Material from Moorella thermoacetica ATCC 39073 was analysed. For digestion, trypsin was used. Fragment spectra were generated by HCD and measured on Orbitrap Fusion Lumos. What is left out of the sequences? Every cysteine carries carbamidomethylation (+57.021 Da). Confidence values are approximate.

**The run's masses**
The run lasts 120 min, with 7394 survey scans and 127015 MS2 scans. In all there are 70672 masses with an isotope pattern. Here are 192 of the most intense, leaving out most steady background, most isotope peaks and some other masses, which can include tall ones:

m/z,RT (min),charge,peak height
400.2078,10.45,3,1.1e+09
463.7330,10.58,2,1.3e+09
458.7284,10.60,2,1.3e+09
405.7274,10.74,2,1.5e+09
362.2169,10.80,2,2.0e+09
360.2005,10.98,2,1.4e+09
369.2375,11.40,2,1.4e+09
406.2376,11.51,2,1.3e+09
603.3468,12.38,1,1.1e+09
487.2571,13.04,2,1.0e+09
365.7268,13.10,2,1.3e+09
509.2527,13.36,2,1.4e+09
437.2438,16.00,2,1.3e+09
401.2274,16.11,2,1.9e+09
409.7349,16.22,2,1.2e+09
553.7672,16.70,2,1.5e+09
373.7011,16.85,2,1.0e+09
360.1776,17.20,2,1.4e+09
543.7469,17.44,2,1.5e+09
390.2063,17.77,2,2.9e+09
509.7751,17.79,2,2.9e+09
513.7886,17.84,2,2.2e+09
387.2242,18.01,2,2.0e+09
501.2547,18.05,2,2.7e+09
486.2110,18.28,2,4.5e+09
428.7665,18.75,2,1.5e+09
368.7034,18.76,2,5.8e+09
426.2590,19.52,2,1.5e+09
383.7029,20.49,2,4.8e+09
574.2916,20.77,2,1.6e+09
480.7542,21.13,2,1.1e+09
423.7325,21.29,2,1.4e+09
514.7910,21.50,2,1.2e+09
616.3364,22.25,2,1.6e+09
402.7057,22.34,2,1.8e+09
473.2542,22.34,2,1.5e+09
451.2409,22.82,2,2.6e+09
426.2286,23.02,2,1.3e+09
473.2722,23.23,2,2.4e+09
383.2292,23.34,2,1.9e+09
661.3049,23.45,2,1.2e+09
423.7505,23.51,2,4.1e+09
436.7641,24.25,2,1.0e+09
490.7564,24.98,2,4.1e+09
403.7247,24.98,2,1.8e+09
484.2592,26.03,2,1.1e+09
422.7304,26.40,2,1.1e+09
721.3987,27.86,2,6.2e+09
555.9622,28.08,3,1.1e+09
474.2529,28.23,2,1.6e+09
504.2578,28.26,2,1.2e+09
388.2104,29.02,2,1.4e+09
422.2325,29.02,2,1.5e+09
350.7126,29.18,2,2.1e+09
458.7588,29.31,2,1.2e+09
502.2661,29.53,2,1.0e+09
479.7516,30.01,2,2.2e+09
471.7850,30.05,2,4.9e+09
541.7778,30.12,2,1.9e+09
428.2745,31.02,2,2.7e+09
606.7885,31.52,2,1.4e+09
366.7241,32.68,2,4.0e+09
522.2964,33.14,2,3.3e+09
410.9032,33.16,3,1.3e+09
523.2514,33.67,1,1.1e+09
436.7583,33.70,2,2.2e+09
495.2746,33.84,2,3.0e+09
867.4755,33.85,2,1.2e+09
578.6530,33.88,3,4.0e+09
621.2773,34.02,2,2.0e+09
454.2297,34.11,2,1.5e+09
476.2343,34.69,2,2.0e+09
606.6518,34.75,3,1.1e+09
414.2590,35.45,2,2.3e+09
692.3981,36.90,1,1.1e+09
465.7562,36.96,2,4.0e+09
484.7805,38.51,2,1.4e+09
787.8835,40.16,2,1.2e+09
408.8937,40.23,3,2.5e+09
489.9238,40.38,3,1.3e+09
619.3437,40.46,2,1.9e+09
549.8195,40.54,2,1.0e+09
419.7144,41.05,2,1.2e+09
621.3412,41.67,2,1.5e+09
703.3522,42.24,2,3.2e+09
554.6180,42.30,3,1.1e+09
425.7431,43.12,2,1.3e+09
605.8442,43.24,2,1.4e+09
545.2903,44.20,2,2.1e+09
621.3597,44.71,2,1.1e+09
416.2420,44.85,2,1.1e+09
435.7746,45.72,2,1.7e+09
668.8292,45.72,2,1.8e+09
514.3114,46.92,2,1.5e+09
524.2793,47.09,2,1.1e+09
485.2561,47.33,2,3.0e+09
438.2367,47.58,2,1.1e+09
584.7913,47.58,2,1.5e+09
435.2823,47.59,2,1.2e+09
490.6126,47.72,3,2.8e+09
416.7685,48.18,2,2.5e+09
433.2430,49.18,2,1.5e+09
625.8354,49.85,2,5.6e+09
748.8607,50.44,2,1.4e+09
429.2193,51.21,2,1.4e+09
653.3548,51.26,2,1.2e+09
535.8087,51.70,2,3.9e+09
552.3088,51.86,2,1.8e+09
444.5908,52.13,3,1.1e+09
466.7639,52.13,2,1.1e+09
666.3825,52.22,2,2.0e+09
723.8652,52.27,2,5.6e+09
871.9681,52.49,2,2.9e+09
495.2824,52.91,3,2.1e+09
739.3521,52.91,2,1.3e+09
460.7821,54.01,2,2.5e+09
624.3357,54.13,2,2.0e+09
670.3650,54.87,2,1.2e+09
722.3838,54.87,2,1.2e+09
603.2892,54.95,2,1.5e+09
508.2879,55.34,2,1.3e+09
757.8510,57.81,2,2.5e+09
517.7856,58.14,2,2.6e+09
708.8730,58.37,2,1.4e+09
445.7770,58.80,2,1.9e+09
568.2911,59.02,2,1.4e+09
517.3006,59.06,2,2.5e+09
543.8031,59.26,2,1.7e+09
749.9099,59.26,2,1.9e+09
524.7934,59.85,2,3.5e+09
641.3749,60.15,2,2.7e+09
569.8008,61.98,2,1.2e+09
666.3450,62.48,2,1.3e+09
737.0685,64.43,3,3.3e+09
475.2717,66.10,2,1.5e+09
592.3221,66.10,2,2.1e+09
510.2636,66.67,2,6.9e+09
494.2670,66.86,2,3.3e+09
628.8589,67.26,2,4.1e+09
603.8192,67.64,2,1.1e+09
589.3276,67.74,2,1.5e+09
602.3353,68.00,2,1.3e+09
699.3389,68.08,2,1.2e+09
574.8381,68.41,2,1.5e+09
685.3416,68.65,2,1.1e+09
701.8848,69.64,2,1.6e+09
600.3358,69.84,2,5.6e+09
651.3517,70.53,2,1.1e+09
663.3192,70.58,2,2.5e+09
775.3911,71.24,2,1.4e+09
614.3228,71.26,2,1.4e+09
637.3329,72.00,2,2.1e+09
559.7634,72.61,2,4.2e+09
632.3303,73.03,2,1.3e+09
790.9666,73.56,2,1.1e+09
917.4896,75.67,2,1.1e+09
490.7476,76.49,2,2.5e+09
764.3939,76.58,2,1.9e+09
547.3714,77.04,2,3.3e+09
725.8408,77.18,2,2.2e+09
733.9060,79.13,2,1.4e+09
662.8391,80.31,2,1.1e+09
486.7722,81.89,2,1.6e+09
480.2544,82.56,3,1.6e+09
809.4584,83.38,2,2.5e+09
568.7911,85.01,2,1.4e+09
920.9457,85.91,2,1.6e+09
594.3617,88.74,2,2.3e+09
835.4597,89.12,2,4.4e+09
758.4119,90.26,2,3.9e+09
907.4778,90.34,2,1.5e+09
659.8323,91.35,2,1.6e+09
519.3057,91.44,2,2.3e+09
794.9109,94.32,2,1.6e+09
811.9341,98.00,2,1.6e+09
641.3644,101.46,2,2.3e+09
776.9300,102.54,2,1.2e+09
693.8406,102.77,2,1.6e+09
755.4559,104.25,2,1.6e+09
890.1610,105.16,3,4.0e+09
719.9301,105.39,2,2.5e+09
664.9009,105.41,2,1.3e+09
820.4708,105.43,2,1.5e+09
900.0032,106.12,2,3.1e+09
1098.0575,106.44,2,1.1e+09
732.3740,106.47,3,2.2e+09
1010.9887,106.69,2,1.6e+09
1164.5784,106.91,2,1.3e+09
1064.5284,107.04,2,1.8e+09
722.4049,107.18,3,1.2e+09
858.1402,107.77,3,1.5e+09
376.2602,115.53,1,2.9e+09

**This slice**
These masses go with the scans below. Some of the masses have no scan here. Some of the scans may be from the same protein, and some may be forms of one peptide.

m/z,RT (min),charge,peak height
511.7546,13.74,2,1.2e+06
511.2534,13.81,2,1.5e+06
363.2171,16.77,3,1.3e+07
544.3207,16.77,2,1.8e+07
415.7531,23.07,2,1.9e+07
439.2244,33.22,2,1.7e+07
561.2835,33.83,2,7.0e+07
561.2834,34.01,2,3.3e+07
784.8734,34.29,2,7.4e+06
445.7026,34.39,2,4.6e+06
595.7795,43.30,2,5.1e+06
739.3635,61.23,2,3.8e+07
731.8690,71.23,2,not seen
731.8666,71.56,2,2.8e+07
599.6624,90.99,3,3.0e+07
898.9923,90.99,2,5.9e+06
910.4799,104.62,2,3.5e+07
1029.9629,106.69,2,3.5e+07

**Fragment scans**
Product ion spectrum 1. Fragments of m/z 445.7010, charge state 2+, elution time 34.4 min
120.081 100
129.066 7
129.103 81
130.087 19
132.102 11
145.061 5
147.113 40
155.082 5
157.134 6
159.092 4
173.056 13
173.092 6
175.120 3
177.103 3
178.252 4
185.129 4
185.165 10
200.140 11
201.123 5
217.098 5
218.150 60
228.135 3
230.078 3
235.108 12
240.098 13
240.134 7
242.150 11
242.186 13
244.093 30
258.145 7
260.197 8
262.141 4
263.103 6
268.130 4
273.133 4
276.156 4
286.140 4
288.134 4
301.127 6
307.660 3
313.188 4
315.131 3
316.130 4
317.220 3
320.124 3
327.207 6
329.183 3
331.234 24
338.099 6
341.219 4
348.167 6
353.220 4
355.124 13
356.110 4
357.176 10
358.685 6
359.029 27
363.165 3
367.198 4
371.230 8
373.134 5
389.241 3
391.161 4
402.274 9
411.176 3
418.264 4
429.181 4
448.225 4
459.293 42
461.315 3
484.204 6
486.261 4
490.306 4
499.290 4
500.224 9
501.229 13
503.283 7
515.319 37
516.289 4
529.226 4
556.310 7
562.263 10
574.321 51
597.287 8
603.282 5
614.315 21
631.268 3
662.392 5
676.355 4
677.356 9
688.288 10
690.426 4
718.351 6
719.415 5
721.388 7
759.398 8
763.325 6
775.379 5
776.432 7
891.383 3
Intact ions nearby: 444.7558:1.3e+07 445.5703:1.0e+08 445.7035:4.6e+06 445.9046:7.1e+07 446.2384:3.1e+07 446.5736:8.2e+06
Best hit: DGGVNWDK
Conf.: 90%
Protein: Vitamin B12-dependent ribonucleotide reductase (Moth_1137, Q2RJD8)
Identified fragments: 147.11 (y1); 262.14 (y2); 448.23 (y3); 562.26 (y4); 718.35 (y6); 775.38 (y7); 173.06 (b2); 230.08 (b3); 129.10 (y1-H2O); 130.09 (y1-NH3); 145.06 (a2); 159.09 (Imm-W)
Apparently also in the isolation window: LKEQDFDGAIAK [z=3] - 218.15 (y2); 242.19 (b2); 331.23 (y3); 371.23 (b3); 402.27 (y4); 459.29 (y5); 499.29 (b4); 574.32 (y6); 614.32 (b5); 721.39 (y7)

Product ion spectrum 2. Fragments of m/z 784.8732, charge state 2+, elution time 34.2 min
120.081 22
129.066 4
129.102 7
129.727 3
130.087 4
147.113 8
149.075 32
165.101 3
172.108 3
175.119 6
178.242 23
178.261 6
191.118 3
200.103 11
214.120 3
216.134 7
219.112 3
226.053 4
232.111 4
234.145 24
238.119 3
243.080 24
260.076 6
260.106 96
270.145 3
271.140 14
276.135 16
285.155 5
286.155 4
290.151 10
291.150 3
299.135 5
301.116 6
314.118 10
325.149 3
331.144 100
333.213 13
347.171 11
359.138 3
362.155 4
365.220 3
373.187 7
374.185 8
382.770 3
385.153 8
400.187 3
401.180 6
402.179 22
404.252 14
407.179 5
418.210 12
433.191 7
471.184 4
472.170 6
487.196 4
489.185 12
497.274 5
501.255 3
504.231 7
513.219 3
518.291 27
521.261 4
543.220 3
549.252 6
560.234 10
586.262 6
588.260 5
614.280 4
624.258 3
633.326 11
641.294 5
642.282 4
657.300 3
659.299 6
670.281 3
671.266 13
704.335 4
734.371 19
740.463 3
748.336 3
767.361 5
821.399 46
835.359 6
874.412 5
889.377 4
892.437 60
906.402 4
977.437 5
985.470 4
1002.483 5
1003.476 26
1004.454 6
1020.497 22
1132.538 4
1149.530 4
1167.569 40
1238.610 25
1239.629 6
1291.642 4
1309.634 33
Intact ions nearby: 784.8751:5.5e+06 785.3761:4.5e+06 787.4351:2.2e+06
Best hit: MQAAFQASTDNAVSK
Conf.: 99%
Protein: Vitamin B12-dependent ribonucleotide reductase (Moth_1137, Q2RJD8)
Identified fragments: 147.11 (y1); 234.15 (y2); 333.21 (y3); 404.25 (y4); 518.29 (y5); 633.33 (y6); 734.37 (y7); 821.40 (y8); 892.44 (y9); 1020.50 (y10); 1167.57 (y11); 1238.61 (y12); 1309.63 (y13); 260.11 (b2); 331.14 (b3); 402.18 (b4); 549.25 (b5); 748.34 (b7); 129.10 (y1-H2O); 130.09 (y1-NH3); 216.13 (y2-H2O); 874.41 (y9-H2O); 1002.48 (y10-H2O); 1003.48 (y10-NH3); 1291.64 (y13-H2O); 243.08 (b2-NH3); 314.12 (b3-NH3); 385.15 (b4-NH3); 659.30 (b6-H2O); 232.11 (a2); 374.19 (a4); 172.11 (int. QA-CO); 191.12 (int. AF-CO); 200.10 (int. QA); 219.11 (int. AF); 271.14 (int. QAA); 276.14 (int. FQ); 285.16 (int. NAV); 290.15 (int. AAF); 301.12 (int. DNA); 347.17 (int. AFQ); 418.21 (int. QAAF); 120.08 (Imm-F)

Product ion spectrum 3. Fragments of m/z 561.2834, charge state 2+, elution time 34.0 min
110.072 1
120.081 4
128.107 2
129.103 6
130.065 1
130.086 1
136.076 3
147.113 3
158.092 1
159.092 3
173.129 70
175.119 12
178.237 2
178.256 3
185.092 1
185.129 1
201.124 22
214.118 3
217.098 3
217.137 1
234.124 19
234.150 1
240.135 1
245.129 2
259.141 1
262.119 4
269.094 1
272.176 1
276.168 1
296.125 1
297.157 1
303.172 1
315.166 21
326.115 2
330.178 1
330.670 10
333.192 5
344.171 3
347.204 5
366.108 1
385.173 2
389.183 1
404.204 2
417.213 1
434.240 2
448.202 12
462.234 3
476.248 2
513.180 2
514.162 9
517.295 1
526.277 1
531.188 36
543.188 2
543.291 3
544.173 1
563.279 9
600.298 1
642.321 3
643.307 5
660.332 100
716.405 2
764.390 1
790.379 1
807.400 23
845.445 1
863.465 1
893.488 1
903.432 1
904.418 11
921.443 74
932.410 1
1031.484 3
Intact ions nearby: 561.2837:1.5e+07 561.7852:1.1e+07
Best hit: TVNFPSEATR
Conf.: 99%
Protein: Vitamin B12-dependent ribonucleotide reductase (Moth_1137, Q2RJD8)
Identified fragments: 175.12 (y1); 276.17 (y2); 347.20 (y3); 476.25 (y4); 563.28 (y5); 660.33 (y6); 330.67 (y6^2+); 807.40 (y7); 404.20 (y7^2+); 921.44 (y8); 201.12 (b2); 315.17 (b3); 462.23 (b4); 158.09 (y1-NH3); 259.14 (y2-NH3); 330.18 (y3-NH3); 642.32 (y6-H2O); 643.31 (y6-NH3); 790.38 (y7-NH3); 903.43 (y8-H2O); 904.42 (y8-NH3); 297.16 (b3-H2O); 173.13 (a2); 434.24 (a4); 185.09 (int. PS); 214.12 (int. VN); 234.12 (int. NF-CO); 245.13 (int. FP); 262.12 (int. NF); 385.17 (int. PSEA); 120.08 (Imm-F)

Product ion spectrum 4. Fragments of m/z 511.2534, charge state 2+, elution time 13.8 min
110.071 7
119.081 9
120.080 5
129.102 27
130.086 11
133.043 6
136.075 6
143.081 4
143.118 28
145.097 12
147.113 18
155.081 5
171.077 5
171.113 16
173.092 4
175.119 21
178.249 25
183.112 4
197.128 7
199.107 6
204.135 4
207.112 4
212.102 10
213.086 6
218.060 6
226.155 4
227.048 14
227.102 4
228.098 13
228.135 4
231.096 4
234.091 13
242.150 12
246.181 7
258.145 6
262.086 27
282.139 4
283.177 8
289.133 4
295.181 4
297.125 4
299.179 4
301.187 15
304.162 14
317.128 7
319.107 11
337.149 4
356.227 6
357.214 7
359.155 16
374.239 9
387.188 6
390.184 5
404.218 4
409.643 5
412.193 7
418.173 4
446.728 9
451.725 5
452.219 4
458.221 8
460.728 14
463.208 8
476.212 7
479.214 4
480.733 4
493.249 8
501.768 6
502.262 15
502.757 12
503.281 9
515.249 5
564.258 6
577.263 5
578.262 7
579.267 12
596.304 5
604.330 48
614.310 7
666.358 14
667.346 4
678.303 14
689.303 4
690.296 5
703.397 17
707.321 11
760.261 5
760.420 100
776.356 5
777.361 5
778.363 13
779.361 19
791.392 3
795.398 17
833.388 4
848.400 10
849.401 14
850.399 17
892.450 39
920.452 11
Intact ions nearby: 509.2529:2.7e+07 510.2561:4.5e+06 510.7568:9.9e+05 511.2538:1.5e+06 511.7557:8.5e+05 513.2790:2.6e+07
Best hit: TCGVTEQVK
Conf.: 99%
Protein: Vitamin B12-dependent ribonucleotide reductase (Moth_1137, Q2RJD8)
Identified fragments: 147.11 (y1); 246.18 (y2); 374.24 (y3); 503.28 (y4); 604.33 (y5); 703.40 (y6); 760.42 (y7); 920.45 (y8); 460.73 (y8^2+); 262.09 (b2); 319.11 (b3); 418.17 (b4); 129.10 (y1-H2O); 130.09 (y1-NH3); 356.23 (y3-H2O); 357.21 (y3-NH3); 451.73 (y8-H2O^2+); 452.22 (y8-NH3^2+); 234.09 (a2); 390.18 (a4); 258.15 (int. GVT); 317.13 (int. CGV); 359.16 (int. TEQ); 387.19 (int. GVTE); 458.22 (int. VTEQ); 133.04 (Imm-C(cam))

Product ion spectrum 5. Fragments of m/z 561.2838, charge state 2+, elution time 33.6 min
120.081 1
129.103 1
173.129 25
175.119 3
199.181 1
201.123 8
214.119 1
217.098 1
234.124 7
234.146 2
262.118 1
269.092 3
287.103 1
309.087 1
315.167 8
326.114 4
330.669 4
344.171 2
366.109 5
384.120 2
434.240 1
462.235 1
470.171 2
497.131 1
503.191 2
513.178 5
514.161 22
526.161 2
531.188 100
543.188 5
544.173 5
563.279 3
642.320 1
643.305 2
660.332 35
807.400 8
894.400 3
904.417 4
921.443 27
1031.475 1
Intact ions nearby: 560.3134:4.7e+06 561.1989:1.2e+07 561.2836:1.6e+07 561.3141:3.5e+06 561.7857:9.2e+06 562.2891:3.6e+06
Same precursor as scan 3 and at about the same time. The peaks in common include scan 3's b3, b4, y1, y5, y6, y6^2+, y7 and y8.
Best hit: TVNFPSEATR
Conf.: 99%
Protein: Vitamin B12-dependent ribonucleotide reductase (Moth_1137, Q2RJD8)
Identified fragments: 175.12 (y1); 563.28 (y5); 660.33 (y6); 330.67 (y6^2+); 807.40 (y7); 921.44 (y8); 201.12 (b2); 315.17 (b3); 462.24 (b4); 642.32 (y6-H2O); 643.31 (y6-NH3); 904.42 (y8-NH3); 173.13 (a2); 434.24 (a4); 214.12 (int. VN); 234.12 (int. NF-CO); 262.12 (int. NF); 120.08 (Imm-F)

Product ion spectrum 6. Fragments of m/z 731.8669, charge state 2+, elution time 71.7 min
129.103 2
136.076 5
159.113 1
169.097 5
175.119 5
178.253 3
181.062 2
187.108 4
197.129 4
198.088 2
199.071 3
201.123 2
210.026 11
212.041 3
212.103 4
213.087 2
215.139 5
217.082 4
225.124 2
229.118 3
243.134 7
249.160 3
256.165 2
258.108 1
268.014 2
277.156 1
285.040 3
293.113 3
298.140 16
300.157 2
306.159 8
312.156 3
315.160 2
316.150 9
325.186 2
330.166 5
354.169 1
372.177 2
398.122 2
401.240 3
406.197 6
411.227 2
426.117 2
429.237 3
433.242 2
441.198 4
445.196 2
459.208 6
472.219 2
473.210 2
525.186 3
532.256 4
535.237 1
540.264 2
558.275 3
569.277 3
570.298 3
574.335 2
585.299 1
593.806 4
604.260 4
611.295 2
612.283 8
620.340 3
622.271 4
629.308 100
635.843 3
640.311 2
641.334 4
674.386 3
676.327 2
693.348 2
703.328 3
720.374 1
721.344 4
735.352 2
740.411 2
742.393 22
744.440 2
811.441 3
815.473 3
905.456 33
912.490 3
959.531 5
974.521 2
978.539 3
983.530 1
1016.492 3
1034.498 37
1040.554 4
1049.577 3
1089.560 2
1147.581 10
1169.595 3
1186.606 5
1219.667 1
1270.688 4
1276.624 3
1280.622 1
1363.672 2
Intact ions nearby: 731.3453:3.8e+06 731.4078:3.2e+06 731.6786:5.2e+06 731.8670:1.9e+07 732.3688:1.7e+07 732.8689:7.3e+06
Best hit: VSEIEYIPPEMR
Conf.: 99%
Protein: Vitamin B12-dependent ribonucleotide reductase (Moth_1137, Q2RJD8)
Identified fragments: 175.12 (y1); 306.16 (y2); 532.26 (y4); 629.31 (y5); 742.39 (y6); 905.46 (y7); 1034.50 (y8); 1147.58 (y9); 1276.62 (y10); 187.11 (b2); 316.15 (b3); 429.24 (b4); 558.28 (b5); 721.34 (b6); 611.30 (y5-H2O); 612.28 (y5-NH3); 1016.49 (y8-H2O); 169.10 (b2-H2O); 298.14 (b3-H2O); 411.23 (b4-H2O); 540.26 (b5-H2O); 703.33 (b6-H2O); 159.11 (a2); 401.24 (a4); 693.35 (a6); 199.07 (int. SE-H2O); 215.14 (int. EI-CO); 217.08 (int. SE); 225.12 (int. EI-H2O); 243.13 (int. EI); 293.11 (int. EY); 312.16 (int. SEI-H2O); 330.17 (int. SEI); 354.17 (int. EIE-H2O); 372.18 (int. EIE); 406.20 (int. IEY); 459.21 (int. SEIE); 535.24 (int. EIEY); 136.08 (Imm-Y)
Apparently also in the isolation window: YLPDSNVLETVGR [z=2] - 277.16 (b2); 674.39 (y6); 974.52 (y9); 1089.56 (y10); 1186.61 (y11)

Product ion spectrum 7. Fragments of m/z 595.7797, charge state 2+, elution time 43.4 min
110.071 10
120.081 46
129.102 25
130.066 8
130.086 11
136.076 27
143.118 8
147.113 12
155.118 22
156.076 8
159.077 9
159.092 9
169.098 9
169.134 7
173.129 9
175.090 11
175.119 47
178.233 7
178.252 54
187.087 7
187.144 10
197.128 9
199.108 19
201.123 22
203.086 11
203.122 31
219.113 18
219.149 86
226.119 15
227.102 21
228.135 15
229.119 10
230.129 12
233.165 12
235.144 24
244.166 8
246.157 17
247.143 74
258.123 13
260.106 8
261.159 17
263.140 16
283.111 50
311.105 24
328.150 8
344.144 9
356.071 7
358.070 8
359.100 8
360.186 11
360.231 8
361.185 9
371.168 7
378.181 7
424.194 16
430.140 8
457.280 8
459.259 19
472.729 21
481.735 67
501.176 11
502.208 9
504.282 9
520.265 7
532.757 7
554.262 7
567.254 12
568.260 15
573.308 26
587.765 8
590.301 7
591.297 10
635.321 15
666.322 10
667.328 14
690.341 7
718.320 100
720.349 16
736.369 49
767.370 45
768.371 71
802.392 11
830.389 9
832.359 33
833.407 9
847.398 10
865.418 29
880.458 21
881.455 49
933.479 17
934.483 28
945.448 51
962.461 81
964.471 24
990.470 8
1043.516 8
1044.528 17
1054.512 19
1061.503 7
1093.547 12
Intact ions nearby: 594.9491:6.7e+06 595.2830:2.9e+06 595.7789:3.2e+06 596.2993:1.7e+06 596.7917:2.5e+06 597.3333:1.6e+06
Best hit: M(+15.99)YITVNYDR
Conf.: 90%
Protein: Vitamin B12-dependent ribonucleotide reductase (Moth_1137, Q2RJD8)
Identified fragments: 175.12 (y1); 567.25 (y4); 666.32 (y5); 767.37 (y6); 880.46 (y7); 1043.52 (y8); 311.11 (b2); 424.19 (b3); 720.35 (b6-H2O); 283.11 (a2); 136.08 (Imm-Y)

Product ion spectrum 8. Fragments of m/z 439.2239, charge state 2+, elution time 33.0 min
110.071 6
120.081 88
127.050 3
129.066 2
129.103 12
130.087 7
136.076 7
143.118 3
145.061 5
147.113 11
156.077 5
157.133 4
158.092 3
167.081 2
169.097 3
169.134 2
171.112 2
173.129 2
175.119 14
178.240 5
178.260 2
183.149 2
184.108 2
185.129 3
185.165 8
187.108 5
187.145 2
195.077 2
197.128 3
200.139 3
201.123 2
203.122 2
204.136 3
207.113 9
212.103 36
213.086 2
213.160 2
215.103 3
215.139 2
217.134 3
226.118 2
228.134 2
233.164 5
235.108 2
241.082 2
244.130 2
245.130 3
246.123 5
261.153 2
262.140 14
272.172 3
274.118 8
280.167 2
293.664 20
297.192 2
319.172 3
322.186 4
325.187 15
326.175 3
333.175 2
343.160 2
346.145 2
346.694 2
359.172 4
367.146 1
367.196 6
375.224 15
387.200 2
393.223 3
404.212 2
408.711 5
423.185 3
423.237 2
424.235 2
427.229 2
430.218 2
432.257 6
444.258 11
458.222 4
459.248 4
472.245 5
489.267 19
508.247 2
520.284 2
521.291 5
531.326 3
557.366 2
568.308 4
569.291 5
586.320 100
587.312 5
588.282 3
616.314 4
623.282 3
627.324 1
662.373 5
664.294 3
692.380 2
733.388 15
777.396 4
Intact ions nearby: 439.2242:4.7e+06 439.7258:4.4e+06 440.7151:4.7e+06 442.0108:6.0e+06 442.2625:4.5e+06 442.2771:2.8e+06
Best hit: GSFPNIDK
Conf.: 99%
Protein: Vitamin B12-dependent ribonucleotide reductase (Moth_1137, Q2RJD8)
Identified fragments: 147.11 (y1); 262.14 (y2); 375.22 (y3); 489.27 (y4); 586.32 (y5); 293.66 (y5^2+); 733.39 (y6); 367.20 (y6^2+); 145.06 (b2); 616.31 (b6); 129.10 (y1-H2O); 130.09 (y1-NH3); 244.13 (y2-H2O); 472.25 (y4-NH3); 568.31 (y5-H2O); 569.29 (y5-NH3); 127.05 (b2-H2O); 274.12 (b3-H2O); 430.22 (p-H2O^2+); 184.11 (int. PN-CO); 200.14 (int. NI-CO); 207.11 (int. SF-CO); 212.10 (int. PN); 217.13 (int. FP-CO); 228.13 (int. NI); 235.11 (int. SF); 245.13 (int. FP); 325.19 (int. PNI); 343.16 (int. NID); 359.17 (int. FPN); 120.08 (Imm-F)
Apparently also in the isolation window: VDMVIGSR [z=2] - 175.12 (y1); 215.10 (b2); 319.17 (y3); 346.15 (b3); 432.26 (y4); 531.33 (y5); 777.40 (y7)

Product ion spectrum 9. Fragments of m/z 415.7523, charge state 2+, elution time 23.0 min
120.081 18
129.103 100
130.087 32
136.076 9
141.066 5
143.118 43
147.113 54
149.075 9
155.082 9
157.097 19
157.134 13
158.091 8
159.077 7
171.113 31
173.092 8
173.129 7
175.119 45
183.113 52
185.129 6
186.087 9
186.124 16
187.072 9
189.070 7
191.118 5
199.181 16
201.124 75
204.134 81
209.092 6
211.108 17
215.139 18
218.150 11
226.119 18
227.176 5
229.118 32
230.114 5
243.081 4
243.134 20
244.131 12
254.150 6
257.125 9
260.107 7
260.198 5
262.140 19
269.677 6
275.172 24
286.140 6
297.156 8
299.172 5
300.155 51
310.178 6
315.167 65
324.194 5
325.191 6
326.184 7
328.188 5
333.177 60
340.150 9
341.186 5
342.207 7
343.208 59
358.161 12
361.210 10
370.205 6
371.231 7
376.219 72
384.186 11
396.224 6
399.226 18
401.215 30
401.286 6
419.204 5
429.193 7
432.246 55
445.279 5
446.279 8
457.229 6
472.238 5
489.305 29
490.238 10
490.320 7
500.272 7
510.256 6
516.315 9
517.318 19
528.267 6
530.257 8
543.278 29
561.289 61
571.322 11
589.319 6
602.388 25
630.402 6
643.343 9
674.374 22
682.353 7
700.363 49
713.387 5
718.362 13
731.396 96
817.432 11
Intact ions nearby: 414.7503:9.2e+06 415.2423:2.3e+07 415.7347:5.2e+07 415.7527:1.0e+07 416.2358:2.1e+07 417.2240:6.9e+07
Best hit: EVLITGAK
Conf.: 99%
Protein: Vitamin B12-dependent ribonucleotide reductase (Moth_1137, Q2RJD8)
Identified fragments: 147.11 (y1); 218.15 (y2); 275.17 (y3); 376.22 (y4); 489.31 (y5); 602.39 (y6); 229.12 (b2); 342.21 (b3); 129.10 (y1-H2O); 130.09 (y1-NH3); 211.11 (b2-H2O); 324.19 (b3-H2O); 201.12 (a2)
Apparently also in the isolation window: IADKVEVEVDK [z=3] - 185.13 (b2); 262.14 (y2); 300.16 (b3); 361.21 (y3); 589.32 (y5); 718.36 (y6); 817.43 (y7)

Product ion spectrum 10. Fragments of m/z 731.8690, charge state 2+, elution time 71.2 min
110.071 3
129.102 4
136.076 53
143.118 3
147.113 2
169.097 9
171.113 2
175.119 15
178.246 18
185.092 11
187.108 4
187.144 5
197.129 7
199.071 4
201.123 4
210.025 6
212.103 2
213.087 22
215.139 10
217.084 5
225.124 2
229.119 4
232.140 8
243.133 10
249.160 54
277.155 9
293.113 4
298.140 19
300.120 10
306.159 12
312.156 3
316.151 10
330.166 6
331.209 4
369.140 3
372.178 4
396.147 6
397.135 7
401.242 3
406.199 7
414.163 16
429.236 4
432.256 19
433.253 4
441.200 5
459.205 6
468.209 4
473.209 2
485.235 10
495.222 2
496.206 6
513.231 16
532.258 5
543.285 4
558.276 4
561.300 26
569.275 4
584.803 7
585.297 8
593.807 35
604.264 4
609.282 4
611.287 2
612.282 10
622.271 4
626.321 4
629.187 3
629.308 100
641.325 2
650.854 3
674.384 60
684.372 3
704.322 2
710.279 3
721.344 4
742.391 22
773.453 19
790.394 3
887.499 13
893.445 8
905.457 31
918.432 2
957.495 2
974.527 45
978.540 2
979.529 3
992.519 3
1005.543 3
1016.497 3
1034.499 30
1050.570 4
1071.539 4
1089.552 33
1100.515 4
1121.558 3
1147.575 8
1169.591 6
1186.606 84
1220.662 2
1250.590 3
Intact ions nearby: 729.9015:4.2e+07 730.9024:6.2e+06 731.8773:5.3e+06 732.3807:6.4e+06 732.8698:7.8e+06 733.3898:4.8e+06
Same precursor as scan 6 and at about the same time. The peaks in common include that scan's y1, y2, y4, y5, y6, y7, y8 and y9.
Best hit: VSEIEYIPPEMR
Conf.: 99%
Protein: Vitamin B12-dependent ribonucleotide reductase (Moth_1137, Q2RJD8)
Identified fragments: 175.12 (y1); 306.16 (y2); 532.26 (y4); 629.31 (y5); 742.39 (y6); 905.46 (y7); 1034.50 (y8); 1147.58 (y9); 187.11 (b2); 316.15 (b3); 429.24 (b4); 558.28 (b5); 721.34 (b6); 612.28 (y5-NH3); 1016.50 (y8-H2O); 169.10 (b2-H2O); 298.14 (b3-H2O); 401.24 (a4); 312.16 (int. SEI-H2O); 330.17 (int. SEI); 372.18 (int. EIE); 406.20 (int. IEY); 136.08 (Imm-Y)
Apparently also in the isolation window: YLPDSNVLETVGR [z=2] - 232.14 (y2); 277.16 (b2); 331.21 (y3); 432.26 (y4); 561.30 (y5); 674.38 (y6); 773.45 (y7); 887.50 (y8); 974.53 (y9); 1089.55 (y10); 1186.61 (y11)

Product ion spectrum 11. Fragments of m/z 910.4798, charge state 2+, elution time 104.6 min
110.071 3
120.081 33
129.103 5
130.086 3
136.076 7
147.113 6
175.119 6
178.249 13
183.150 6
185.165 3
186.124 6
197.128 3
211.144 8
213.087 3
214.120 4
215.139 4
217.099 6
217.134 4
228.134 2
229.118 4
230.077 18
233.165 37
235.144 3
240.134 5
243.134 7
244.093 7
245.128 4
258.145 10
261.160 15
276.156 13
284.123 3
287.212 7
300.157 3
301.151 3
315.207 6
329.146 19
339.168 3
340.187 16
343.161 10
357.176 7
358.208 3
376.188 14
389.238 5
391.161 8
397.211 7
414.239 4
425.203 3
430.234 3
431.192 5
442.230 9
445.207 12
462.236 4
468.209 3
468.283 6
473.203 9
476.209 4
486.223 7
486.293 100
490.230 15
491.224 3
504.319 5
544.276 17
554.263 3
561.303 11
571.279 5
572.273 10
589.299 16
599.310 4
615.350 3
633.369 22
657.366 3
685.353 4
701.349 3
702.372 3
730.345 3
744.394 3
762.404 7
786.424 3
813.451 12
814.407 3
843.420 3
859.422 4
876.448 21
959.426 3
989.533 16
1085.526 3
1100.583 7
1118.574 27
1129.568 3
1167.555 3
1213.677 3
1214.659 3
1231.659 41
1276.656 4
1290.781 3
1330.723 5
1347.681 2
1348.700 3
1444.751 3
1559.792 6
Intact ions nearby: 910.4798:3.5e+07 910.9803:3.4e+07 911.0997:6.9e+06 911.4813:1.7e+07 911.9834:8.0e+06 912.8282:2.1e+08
Best hit: FLDNVIEINEFPLEK
Conf.: 99%
Protein: Vitamin B12-dependent ribonucleotide reductase (Moth_1137, Q2RJD8)
Identified fragments: 147.11 (y1); 276.16 (y2); 389.24 (y3); 486.29 (y4); 762.40 (y6); 876.45 (y7); 989.53 (y8); 1118.57 (y9); 1231.66 (y10); 1330.72 (y11); 1559.79 (y13); 261.16 (b2); 376.19 (b3); 490.23 (b4); 589.30 (b5); 129.10 (y1-H2O); 130.09 (y1-NH3); 258.15 (y2-H2O); 468.28 (y4-H2O); 615.35 (y5-H2O); 744.39 (y6-H2O); 859.42 (y7-NH3); 473.20 (b4-NH3); 572.27 (b5-NH3); 685.35 (b6-NH3); 233.17 (a2); 462.24 (a4); 561.30 (a5); 183.15 (int. PL-CO); 186.12 (int. NV-CO); 211.14 (int. PL); 214.12 (int. NV); 215.14 (int. IE-CO); 217.13 (int. FP-CO); 228.13 (int. IN); 229.12 (int. LD); 230.08 (int. DN); 243.13 (int. IE); 244.09 (int. NE); 245.13 (int. FP); 329.15 (int. DNV); 339.17 (int. EIN-H2O); 340.19 (int. PLE); 343.16 (int. LDN); 357.18 (int. EIN); 391.16 (int. NEF); 442.23 (int. LDNV); 486.22 (int. EINE); 120.08 (Imm-F)

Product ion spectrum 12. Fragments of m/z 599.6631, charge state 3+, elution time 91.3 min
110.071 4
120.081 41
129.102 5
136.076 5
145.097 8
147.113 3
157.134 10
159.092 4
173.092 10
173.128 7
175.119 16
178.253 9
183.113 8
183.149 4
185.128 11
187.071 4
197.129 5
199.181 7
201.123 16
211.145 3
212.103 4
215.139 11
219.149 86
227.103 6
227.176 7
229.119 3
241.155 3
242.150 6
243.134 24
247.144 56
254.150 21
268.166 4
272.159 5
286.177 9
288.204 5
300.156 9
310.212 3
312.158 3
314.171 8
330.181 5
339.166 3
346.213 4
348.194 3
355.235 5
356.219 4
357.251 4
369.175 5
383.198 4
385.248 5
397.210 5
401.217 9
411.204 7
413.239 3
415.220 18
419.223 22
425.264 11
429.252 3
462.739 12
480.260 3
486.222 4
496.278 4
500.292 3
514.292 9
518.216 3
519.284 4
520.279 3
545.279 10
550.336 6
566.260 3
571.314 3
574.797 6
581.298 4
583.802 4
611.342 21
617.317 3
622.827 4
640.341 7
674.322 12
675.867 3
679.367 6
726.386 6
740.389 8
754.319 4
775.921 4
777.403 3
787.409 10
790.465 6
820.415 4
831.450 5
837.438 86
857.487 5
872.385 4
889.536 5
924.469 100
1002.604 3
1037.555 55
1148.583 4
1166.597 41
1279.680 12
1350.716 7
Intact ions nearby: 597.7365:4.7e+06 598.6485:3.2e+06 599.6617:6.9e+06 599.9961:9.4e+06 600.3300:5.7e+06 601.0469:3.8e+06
Best hit: VFVTALEISPEWHIR
Conf.: 99%
Protein: Vitamin B12-dependent ribonucleotide reductase (Moth_1137, Q2RJD8)
Identified fragments: 175.12 (y1); 288.20 (y2); 425.26 (y3); 611.34 (y4); 740.39 (y5); 837.44 (y6); 419.22 (y6^2+); 924.47 (y7); 462.74 (y7^2+); 1037.56 (y8); 519.28 (y8^2+); 1166.60 (y9); 583.80 (y9^2+); 1279.68 (y10); 640.34 (y10^2+); 1350.72 (y11); 675.87 (y11^2+); 726.39 (y12^2+); 775.92 (y13^2+); 247.14 (b2); 346.21 (b3); 820.42 (y6-NH3); 1148.58 (y9-H2O); 574.80 (y9-H2O^2+); 429.25 (b4-H2O); 500.29 (b5-H2O); 219.15 (a2); 145.10 (int. TA-CO); 157.13 (int. AL-CO); 173.09 (int. TA); 173.13 (int. VT-CO); 183.11 (int. VT-H2O); 185.13 (int. AL); 201.12 (int. VT); 215.14 (int. LE-CO); 227.10 (int. PE); 243.13 (int. LE); 254.15 (int. VTA-H2O); 268.17 (int. TAL-H2O); 272.16 (int. VTA); 286.18 (int. TAL); 314.17 (int. ALE); 330.18 (int. FVT-H2O); 348.19 (int. FVT); 356.22 (int. LEI); 385.25 (int. VTAL); 415.22 (int. TALE); 110.07 (Imm-H); 120.08 (Imm-F); 159.09 (Imm-W)

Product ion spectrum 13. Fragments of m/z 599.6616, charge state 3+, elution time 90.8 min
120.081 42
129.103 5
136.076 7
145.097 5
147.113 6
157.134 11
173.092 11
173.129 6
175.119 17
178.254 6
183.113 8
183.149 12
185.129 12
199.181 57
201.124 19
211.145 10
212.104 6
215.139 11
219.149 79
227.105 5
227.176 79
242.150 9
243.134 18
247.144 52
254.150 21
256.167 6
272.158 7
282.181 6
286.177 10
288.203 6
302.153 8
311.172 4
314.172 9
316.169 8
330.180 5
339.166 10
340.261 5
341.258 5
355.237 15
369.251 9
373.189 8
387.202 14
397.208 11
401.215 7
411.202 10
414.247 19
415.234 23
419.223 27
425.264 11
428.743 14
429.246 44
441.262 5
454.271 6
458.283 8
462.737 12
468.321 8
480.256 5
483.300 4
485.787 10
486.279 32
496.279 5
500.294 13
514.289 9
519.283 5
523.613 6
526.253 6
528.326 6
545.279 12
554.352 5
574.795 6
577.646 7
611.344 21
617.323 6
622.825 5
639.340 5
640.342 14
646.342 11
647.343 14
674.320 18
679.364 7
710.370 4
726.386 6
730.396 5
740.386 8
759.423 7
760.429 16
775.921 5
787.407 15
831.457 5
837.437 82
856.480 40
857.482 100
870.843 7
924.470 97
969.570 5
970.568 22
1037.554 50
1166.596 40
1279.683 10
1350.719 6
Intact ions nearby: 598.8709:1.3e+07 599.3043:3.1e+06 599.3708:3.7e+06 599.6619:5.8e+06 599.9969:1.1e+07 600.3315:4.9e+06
Same precursor as scan 12 and at about the same time. Shared peaks include that scan's y8, y8^2+, y9, y10, y10^2+, y11, y12^2+ and y13^2+.
Best hit: VFVTALEISPEWHIR
Conf.: 99%
Protein: Vitamin B12-dependent ribonucleotide reductase (Moth_1137, Q2RJD8)
Identified fragments: 175.12 (y1); 288.20 (y2); 425.26 (y3); 611.34 (y4); 740.39 (y5); 837.44 (y6); 419.22 (y6^2+); 924.47 (y7); 462.74 (y7^2+); 1037.55 (y8); 519.28 (y8^2+); 1166.60 (y9); 1279.68 (y10); 640.34 (y10^2+); 1350.72 (y11); 726.39 (y12^2+); 775.92 (y13^2+); 247.14 (b2); 760.43 (b7); 574.80 (y9-H2O^2+); 429.25 (b4-H2O); 219.15 (a2); 145.10 (int. TA-CO); 157.13 (int. AL-CO); 173.09 (int. TA); 173.13 (int. VT-CO); 183.11 (int. VT-H2O); 185.13 (int. AL); 201.12 (int. VT); 215.14 (int. LE-CO); 227.11 (int. PE); 243.13 (int. LE); 286.18 (int. TAL); 314.17 (int. ALE); 120.08 (Imm-F)
Apparently also in the isolation window: LLLPLADELAK [z=2] - 147.11 (y1); 227.18 (b2); 340.26 (b3); 646.34 (y6); 759.42 (y7); 856.48 (y8); 969.57 (y9)

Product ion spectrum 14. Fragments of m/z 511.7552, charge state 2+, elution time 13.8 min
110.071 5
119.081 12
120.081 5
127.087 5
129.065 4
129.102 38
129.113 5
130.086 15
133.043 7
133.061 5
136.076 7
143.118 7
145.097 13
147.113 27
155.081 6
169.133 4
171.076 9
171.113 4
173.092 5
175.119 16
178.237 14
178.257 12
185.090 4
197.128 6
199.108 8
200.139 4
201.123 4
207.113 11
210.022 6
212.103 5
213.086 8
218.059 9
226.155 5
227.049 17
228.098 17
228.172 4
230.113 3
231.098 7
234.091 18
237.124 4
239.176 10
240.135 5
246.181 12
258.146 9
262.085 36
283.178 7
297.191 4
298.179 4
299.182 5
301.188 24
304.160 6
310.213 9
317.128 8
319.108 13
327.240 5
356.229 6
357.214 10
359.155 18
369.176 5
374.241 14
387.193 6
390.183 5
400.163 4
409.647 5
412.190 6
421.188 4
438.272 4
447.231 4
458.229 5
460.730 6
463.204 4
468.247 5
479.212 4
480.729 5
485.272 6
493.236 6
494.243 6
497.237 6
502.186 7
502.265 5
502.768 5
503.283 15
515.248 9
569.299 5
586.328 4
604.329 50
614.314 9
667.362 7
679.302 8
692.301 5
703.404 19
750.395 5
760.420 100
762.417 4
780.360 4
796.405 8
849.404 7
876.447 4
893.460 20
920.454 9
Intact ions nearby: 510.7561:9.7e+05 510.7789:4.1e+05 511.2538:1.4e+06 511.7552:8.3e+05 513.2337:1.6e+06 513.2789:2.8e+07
Best hit: TCGVTEQVK with an M+1 precursor
Conf.: 99%
Protein: Vitamin B12-dependent ribonucleotide reductase (Moth_1137, Q2RJD8)
Identified fragments: 147.11 (y1); 246.18 (y2); 374.24 (y3); 503.28 (y4); 604.33 (y5); 703.40 (y6); 760.42 (y7); 920.45 (y8); 460.73 (y8^2+); 262.09 (b2); 319.11 (b3); 129.10 (y1-H2O); 130.09 (y1-NH3); 228.17 (y2-H2O); 356.23 (y3-H2O); 357.21 (y3-NH3); 485.27 (y4-H2O); 586.33 (y5-H2O); 400.16 (b4-H2O); 234.09 (a2); 240.14 (int. GVT-H2O); 258.15 (int. GVT); 317.13 (int. CGV); 359.16 (int. TEQ); 458.23 (int. VTEQ); 133.04 (Imm-C(cam))

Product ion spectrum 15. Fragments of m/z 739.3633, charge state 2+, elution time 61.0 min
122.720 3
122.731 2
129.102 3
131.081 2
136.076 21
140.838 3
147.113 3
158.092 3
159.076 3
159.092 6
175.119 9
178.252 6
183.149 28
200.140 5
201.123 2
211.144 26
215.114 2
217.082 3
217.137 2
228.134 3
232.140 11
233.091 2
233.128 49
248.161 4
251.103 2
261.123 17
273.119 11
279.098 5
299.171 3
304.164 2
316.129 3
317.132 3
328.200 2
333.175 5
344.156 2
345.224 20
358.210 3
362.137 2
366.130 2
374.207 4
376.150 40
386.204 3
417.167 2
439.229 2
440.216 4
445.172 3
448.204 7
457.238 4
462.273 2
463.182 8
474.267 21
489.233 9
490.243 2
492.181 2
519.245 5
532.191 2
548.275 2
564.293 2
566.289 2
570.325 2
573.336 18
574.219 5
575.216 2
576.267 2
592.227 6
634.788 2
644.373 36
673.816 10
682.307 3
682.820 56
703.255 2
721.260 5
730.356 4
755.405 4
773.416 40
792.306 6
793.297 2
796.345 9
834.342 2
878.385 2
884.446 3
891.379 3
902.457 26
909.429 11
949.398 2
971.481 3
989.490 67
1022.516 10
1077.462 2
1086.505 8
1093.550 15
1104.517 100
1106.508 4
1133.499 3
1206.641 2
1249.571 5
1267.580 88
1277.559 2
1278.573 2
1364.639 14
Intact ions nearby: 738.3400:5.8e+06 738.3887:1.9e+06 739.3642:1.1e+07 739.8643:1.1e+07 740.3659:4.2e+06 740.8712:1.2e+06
Best hit: LPYDSEEAVELGR
Conf.: 99%
Protein: Vitamin B12-dependent ribonucleotide reductase (Moth_1137, Q2RJD8)
Identified fragments: 175.12 (y1); 232.14 (y2); 345.22 (y3); 474.27 (y4); 573.34 (y5); 644.37 (y6); 773.42 (y7); 902.46 (y8); 989.49 (y9); 1104.52 (y10); 1267.58 (y11); 1364.64 (y12); 682.82 (y12^2+); 211.14 (b2); 374.21 (b3); 489.23 (b4); 576.27 (b5); 1133.50 (b10); 158.09 (y1-NH3); 215.11 (y2-NH3); 328.20 (y3-NH3); 457.24 (y4-NH3); 755.41 (y7-H2O); 884.45 (y8-H2O); 971.48 (y9-H2O); 1086.51 (y10-H2O); 1249.57 (y11-H2O); 673.82 (y12-H2O^2+); 183.15 (a2); 548.28 (a5); 730.36 (p-H2O^2+); 217.08 (int. SE); 233.13 (int. PY-CO); 251.10 (int. YD-CO); 261.12 (int. PY); 279.10 (int. YD); 366.13 (int. YDS); 376.15 (int. PYD); 463.18 (int. PYDS); 592.23 (int. PYDSE); 136.08 (Imm-Y)
Apparently also in the isolation window: SANIALINYADGEK [z=2] - 147.11 (y1); 159.08 (b2); 273.12 (b3); 333.18 (y3); 386.20 (b4); 448.20 (y4); 519.25 (y5); 570.33 (b6); 682.31 (y6); 796.35 (y7); 909.43 (y8); 1022.52 (y9); 1093.55 (y10); 1206.64 (y11)

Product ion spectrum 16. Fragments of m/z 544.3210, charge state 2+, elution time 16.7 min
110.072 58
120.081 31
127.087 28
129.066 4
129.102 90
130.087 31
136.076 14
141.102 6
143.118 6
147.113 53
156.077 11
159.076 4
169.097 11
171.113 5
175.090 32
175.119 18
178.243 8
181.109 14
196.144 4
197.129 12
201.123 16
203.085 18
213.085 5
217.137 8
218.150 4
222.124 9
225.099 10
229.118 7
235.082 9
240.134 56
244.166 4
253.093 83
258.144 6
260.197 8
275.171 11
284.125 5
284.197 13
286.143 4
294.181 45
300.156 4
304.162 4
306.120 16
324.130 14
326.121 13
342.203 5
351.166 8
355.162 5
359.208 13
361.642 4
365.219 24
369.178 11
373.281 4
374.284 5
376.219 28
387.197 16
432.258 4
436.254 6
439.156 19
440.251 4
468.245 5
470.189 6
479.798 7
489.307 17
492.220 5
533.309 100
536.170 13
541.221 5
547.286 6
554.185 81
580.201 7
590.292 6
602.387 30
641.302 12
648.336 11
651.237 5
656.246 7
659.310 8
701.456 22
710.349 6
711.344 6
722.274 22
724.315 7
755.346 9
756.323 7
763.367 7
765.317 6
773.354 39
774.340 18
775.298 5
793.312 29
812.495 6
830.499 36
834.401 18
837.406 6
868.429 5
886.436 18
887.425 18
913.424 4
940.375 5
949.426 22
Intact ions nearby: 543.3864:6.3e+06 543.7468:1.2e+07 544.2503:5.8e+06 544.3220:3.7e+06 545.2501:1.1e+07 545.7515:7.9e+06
Against scan 9, this peptide measures about 257.14 Da heavier. The peaks in common include scan 9's y1, y2, y3, y4, y5 and y6.
Best hit: EKEVLITGAK
Conf.: 99%
Protein: Vitamin B12-dependent ribonucleotide reductase (Moth_1137, Q2RJD8)
Identified fragments: 147.11 (y1); 218.15 (y2); 275.17 (y3); 376.22 (y4); 489.31 (y5); 602.39 (y6); 701.46 (y7); 830.50 (y8); 479.80 (y9^2+); 258.14 (b2); 129.10 (y1-H2O); 130.09 (y1-NH3); 201.12 (y2-NH3); 812.50 (y8-H2O); 240.13 (b2-H2O); 369.18 (b3-H2O); 468.25 (b4-H2O); 342.20 (int. EVL)
Apparently also in the isolation window: HDADDPAAFK [z=2] - 253.09 (b2); 294.18 (y2); 324.13 (b3); 365.22 (y3); 436.25 (y4); 439.16 (b4); 533.31 (y5); 554.19 (b5); 648.34 (y6); 651.24 (b6); 722.27 (b7); 763.37 (y7); 793.31 (b8); 834.40 (y8); 940.38 (b9); 949.43 (y9)

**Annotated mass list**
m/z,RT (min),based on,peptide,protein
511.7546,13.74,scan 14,TCGVTEQVK with an M+1 precursor,Vitamin B12-dependent ribonucleotide reductase (Q2RJD8)
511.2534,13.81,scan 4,TCGVTEQVK,Vitamin B12-dependent ribonucleotide reductase (Q2RJD8)
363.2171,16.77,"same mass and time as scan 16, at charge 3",EKEVLITGAK,Vitamin B12-dependent ribonucleotide reductase (Q2RJD8)
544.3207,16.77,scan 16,EKEVLITGAK,Vitamin B12-dependent ribonucleotide reductase (Q2RJD8)
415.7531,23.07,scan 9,EVLITGAK,Vitamin B12-dependent ribonucleotide reductase (Q2RJD8)
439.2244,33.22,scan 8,GSFPNIDK,Vitamin B12-dependent ribonucleotide reductase (Q2RJD8)
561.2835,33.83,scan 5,TVNFPSEATR,Vitamin B12-dependent ribonucleotide reductase (Q2RJD8)
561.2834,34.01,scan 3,TVNFPSEATR,Vitamin B12-dependent ribonucleotide reductase (Q2RJD8)
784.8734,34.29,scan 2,MQAAFQASTDNAVSK,Vitamin B12-dependent ribonucleotide reductase (Q2RJD8)
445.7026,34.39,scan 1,DGGVNWDK,Vitamin B12-dependent ribonucleotide reductase (Q2RJD8)
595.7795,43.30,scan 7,M(+15.99)YITVNYDR,Vitamin B12-dependent ribonucleotide reductase (Q2RJD8)
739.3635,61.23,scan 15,LPYDSEEAVELGR,Vitamin B12-dependent ribonucleotide reductase (Q2RJD8)
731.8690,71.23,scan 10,VSEIEYIPPEMR,Vitamin B12-dependent ribonucleotide reductase (Q2RJD8)
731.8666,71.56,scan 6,VSEIEYIPPEMR,Vitamin B12-dependent ribonucleotide reductase (Q2RJD8)
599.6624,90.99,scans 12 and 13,VFVTALEISPEWHIR,Vitamin B12-dependent ribonucleotide reductase (Q2RJD8)
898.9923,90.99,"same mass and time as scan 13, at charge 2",VFVTALEISPEWHIR,Vitamin B12-dependent ribonucleotide reductase (Q2RJD8)
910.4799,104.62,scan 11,FLDNVIEINEFPLEK,Vitamin B12-dependent ribonucleotide reductase (Q2RJD8)
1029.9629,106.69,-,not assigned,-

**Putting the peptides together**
- Scans 1, 2, 3, 4, 5, 6, 7, 8, 9, 10, 11, 12, 13, 14, 15 and 16: 12 peptides of Vitamin B12-dependent ribonucleotide reductase (Moth_1137, Q2RJD8). These scans cover residues 295-302, 313-327, 354-366, 388-395, 478-489, 491-530, 557-566, 589-597 and 603-611 of its 765 residues.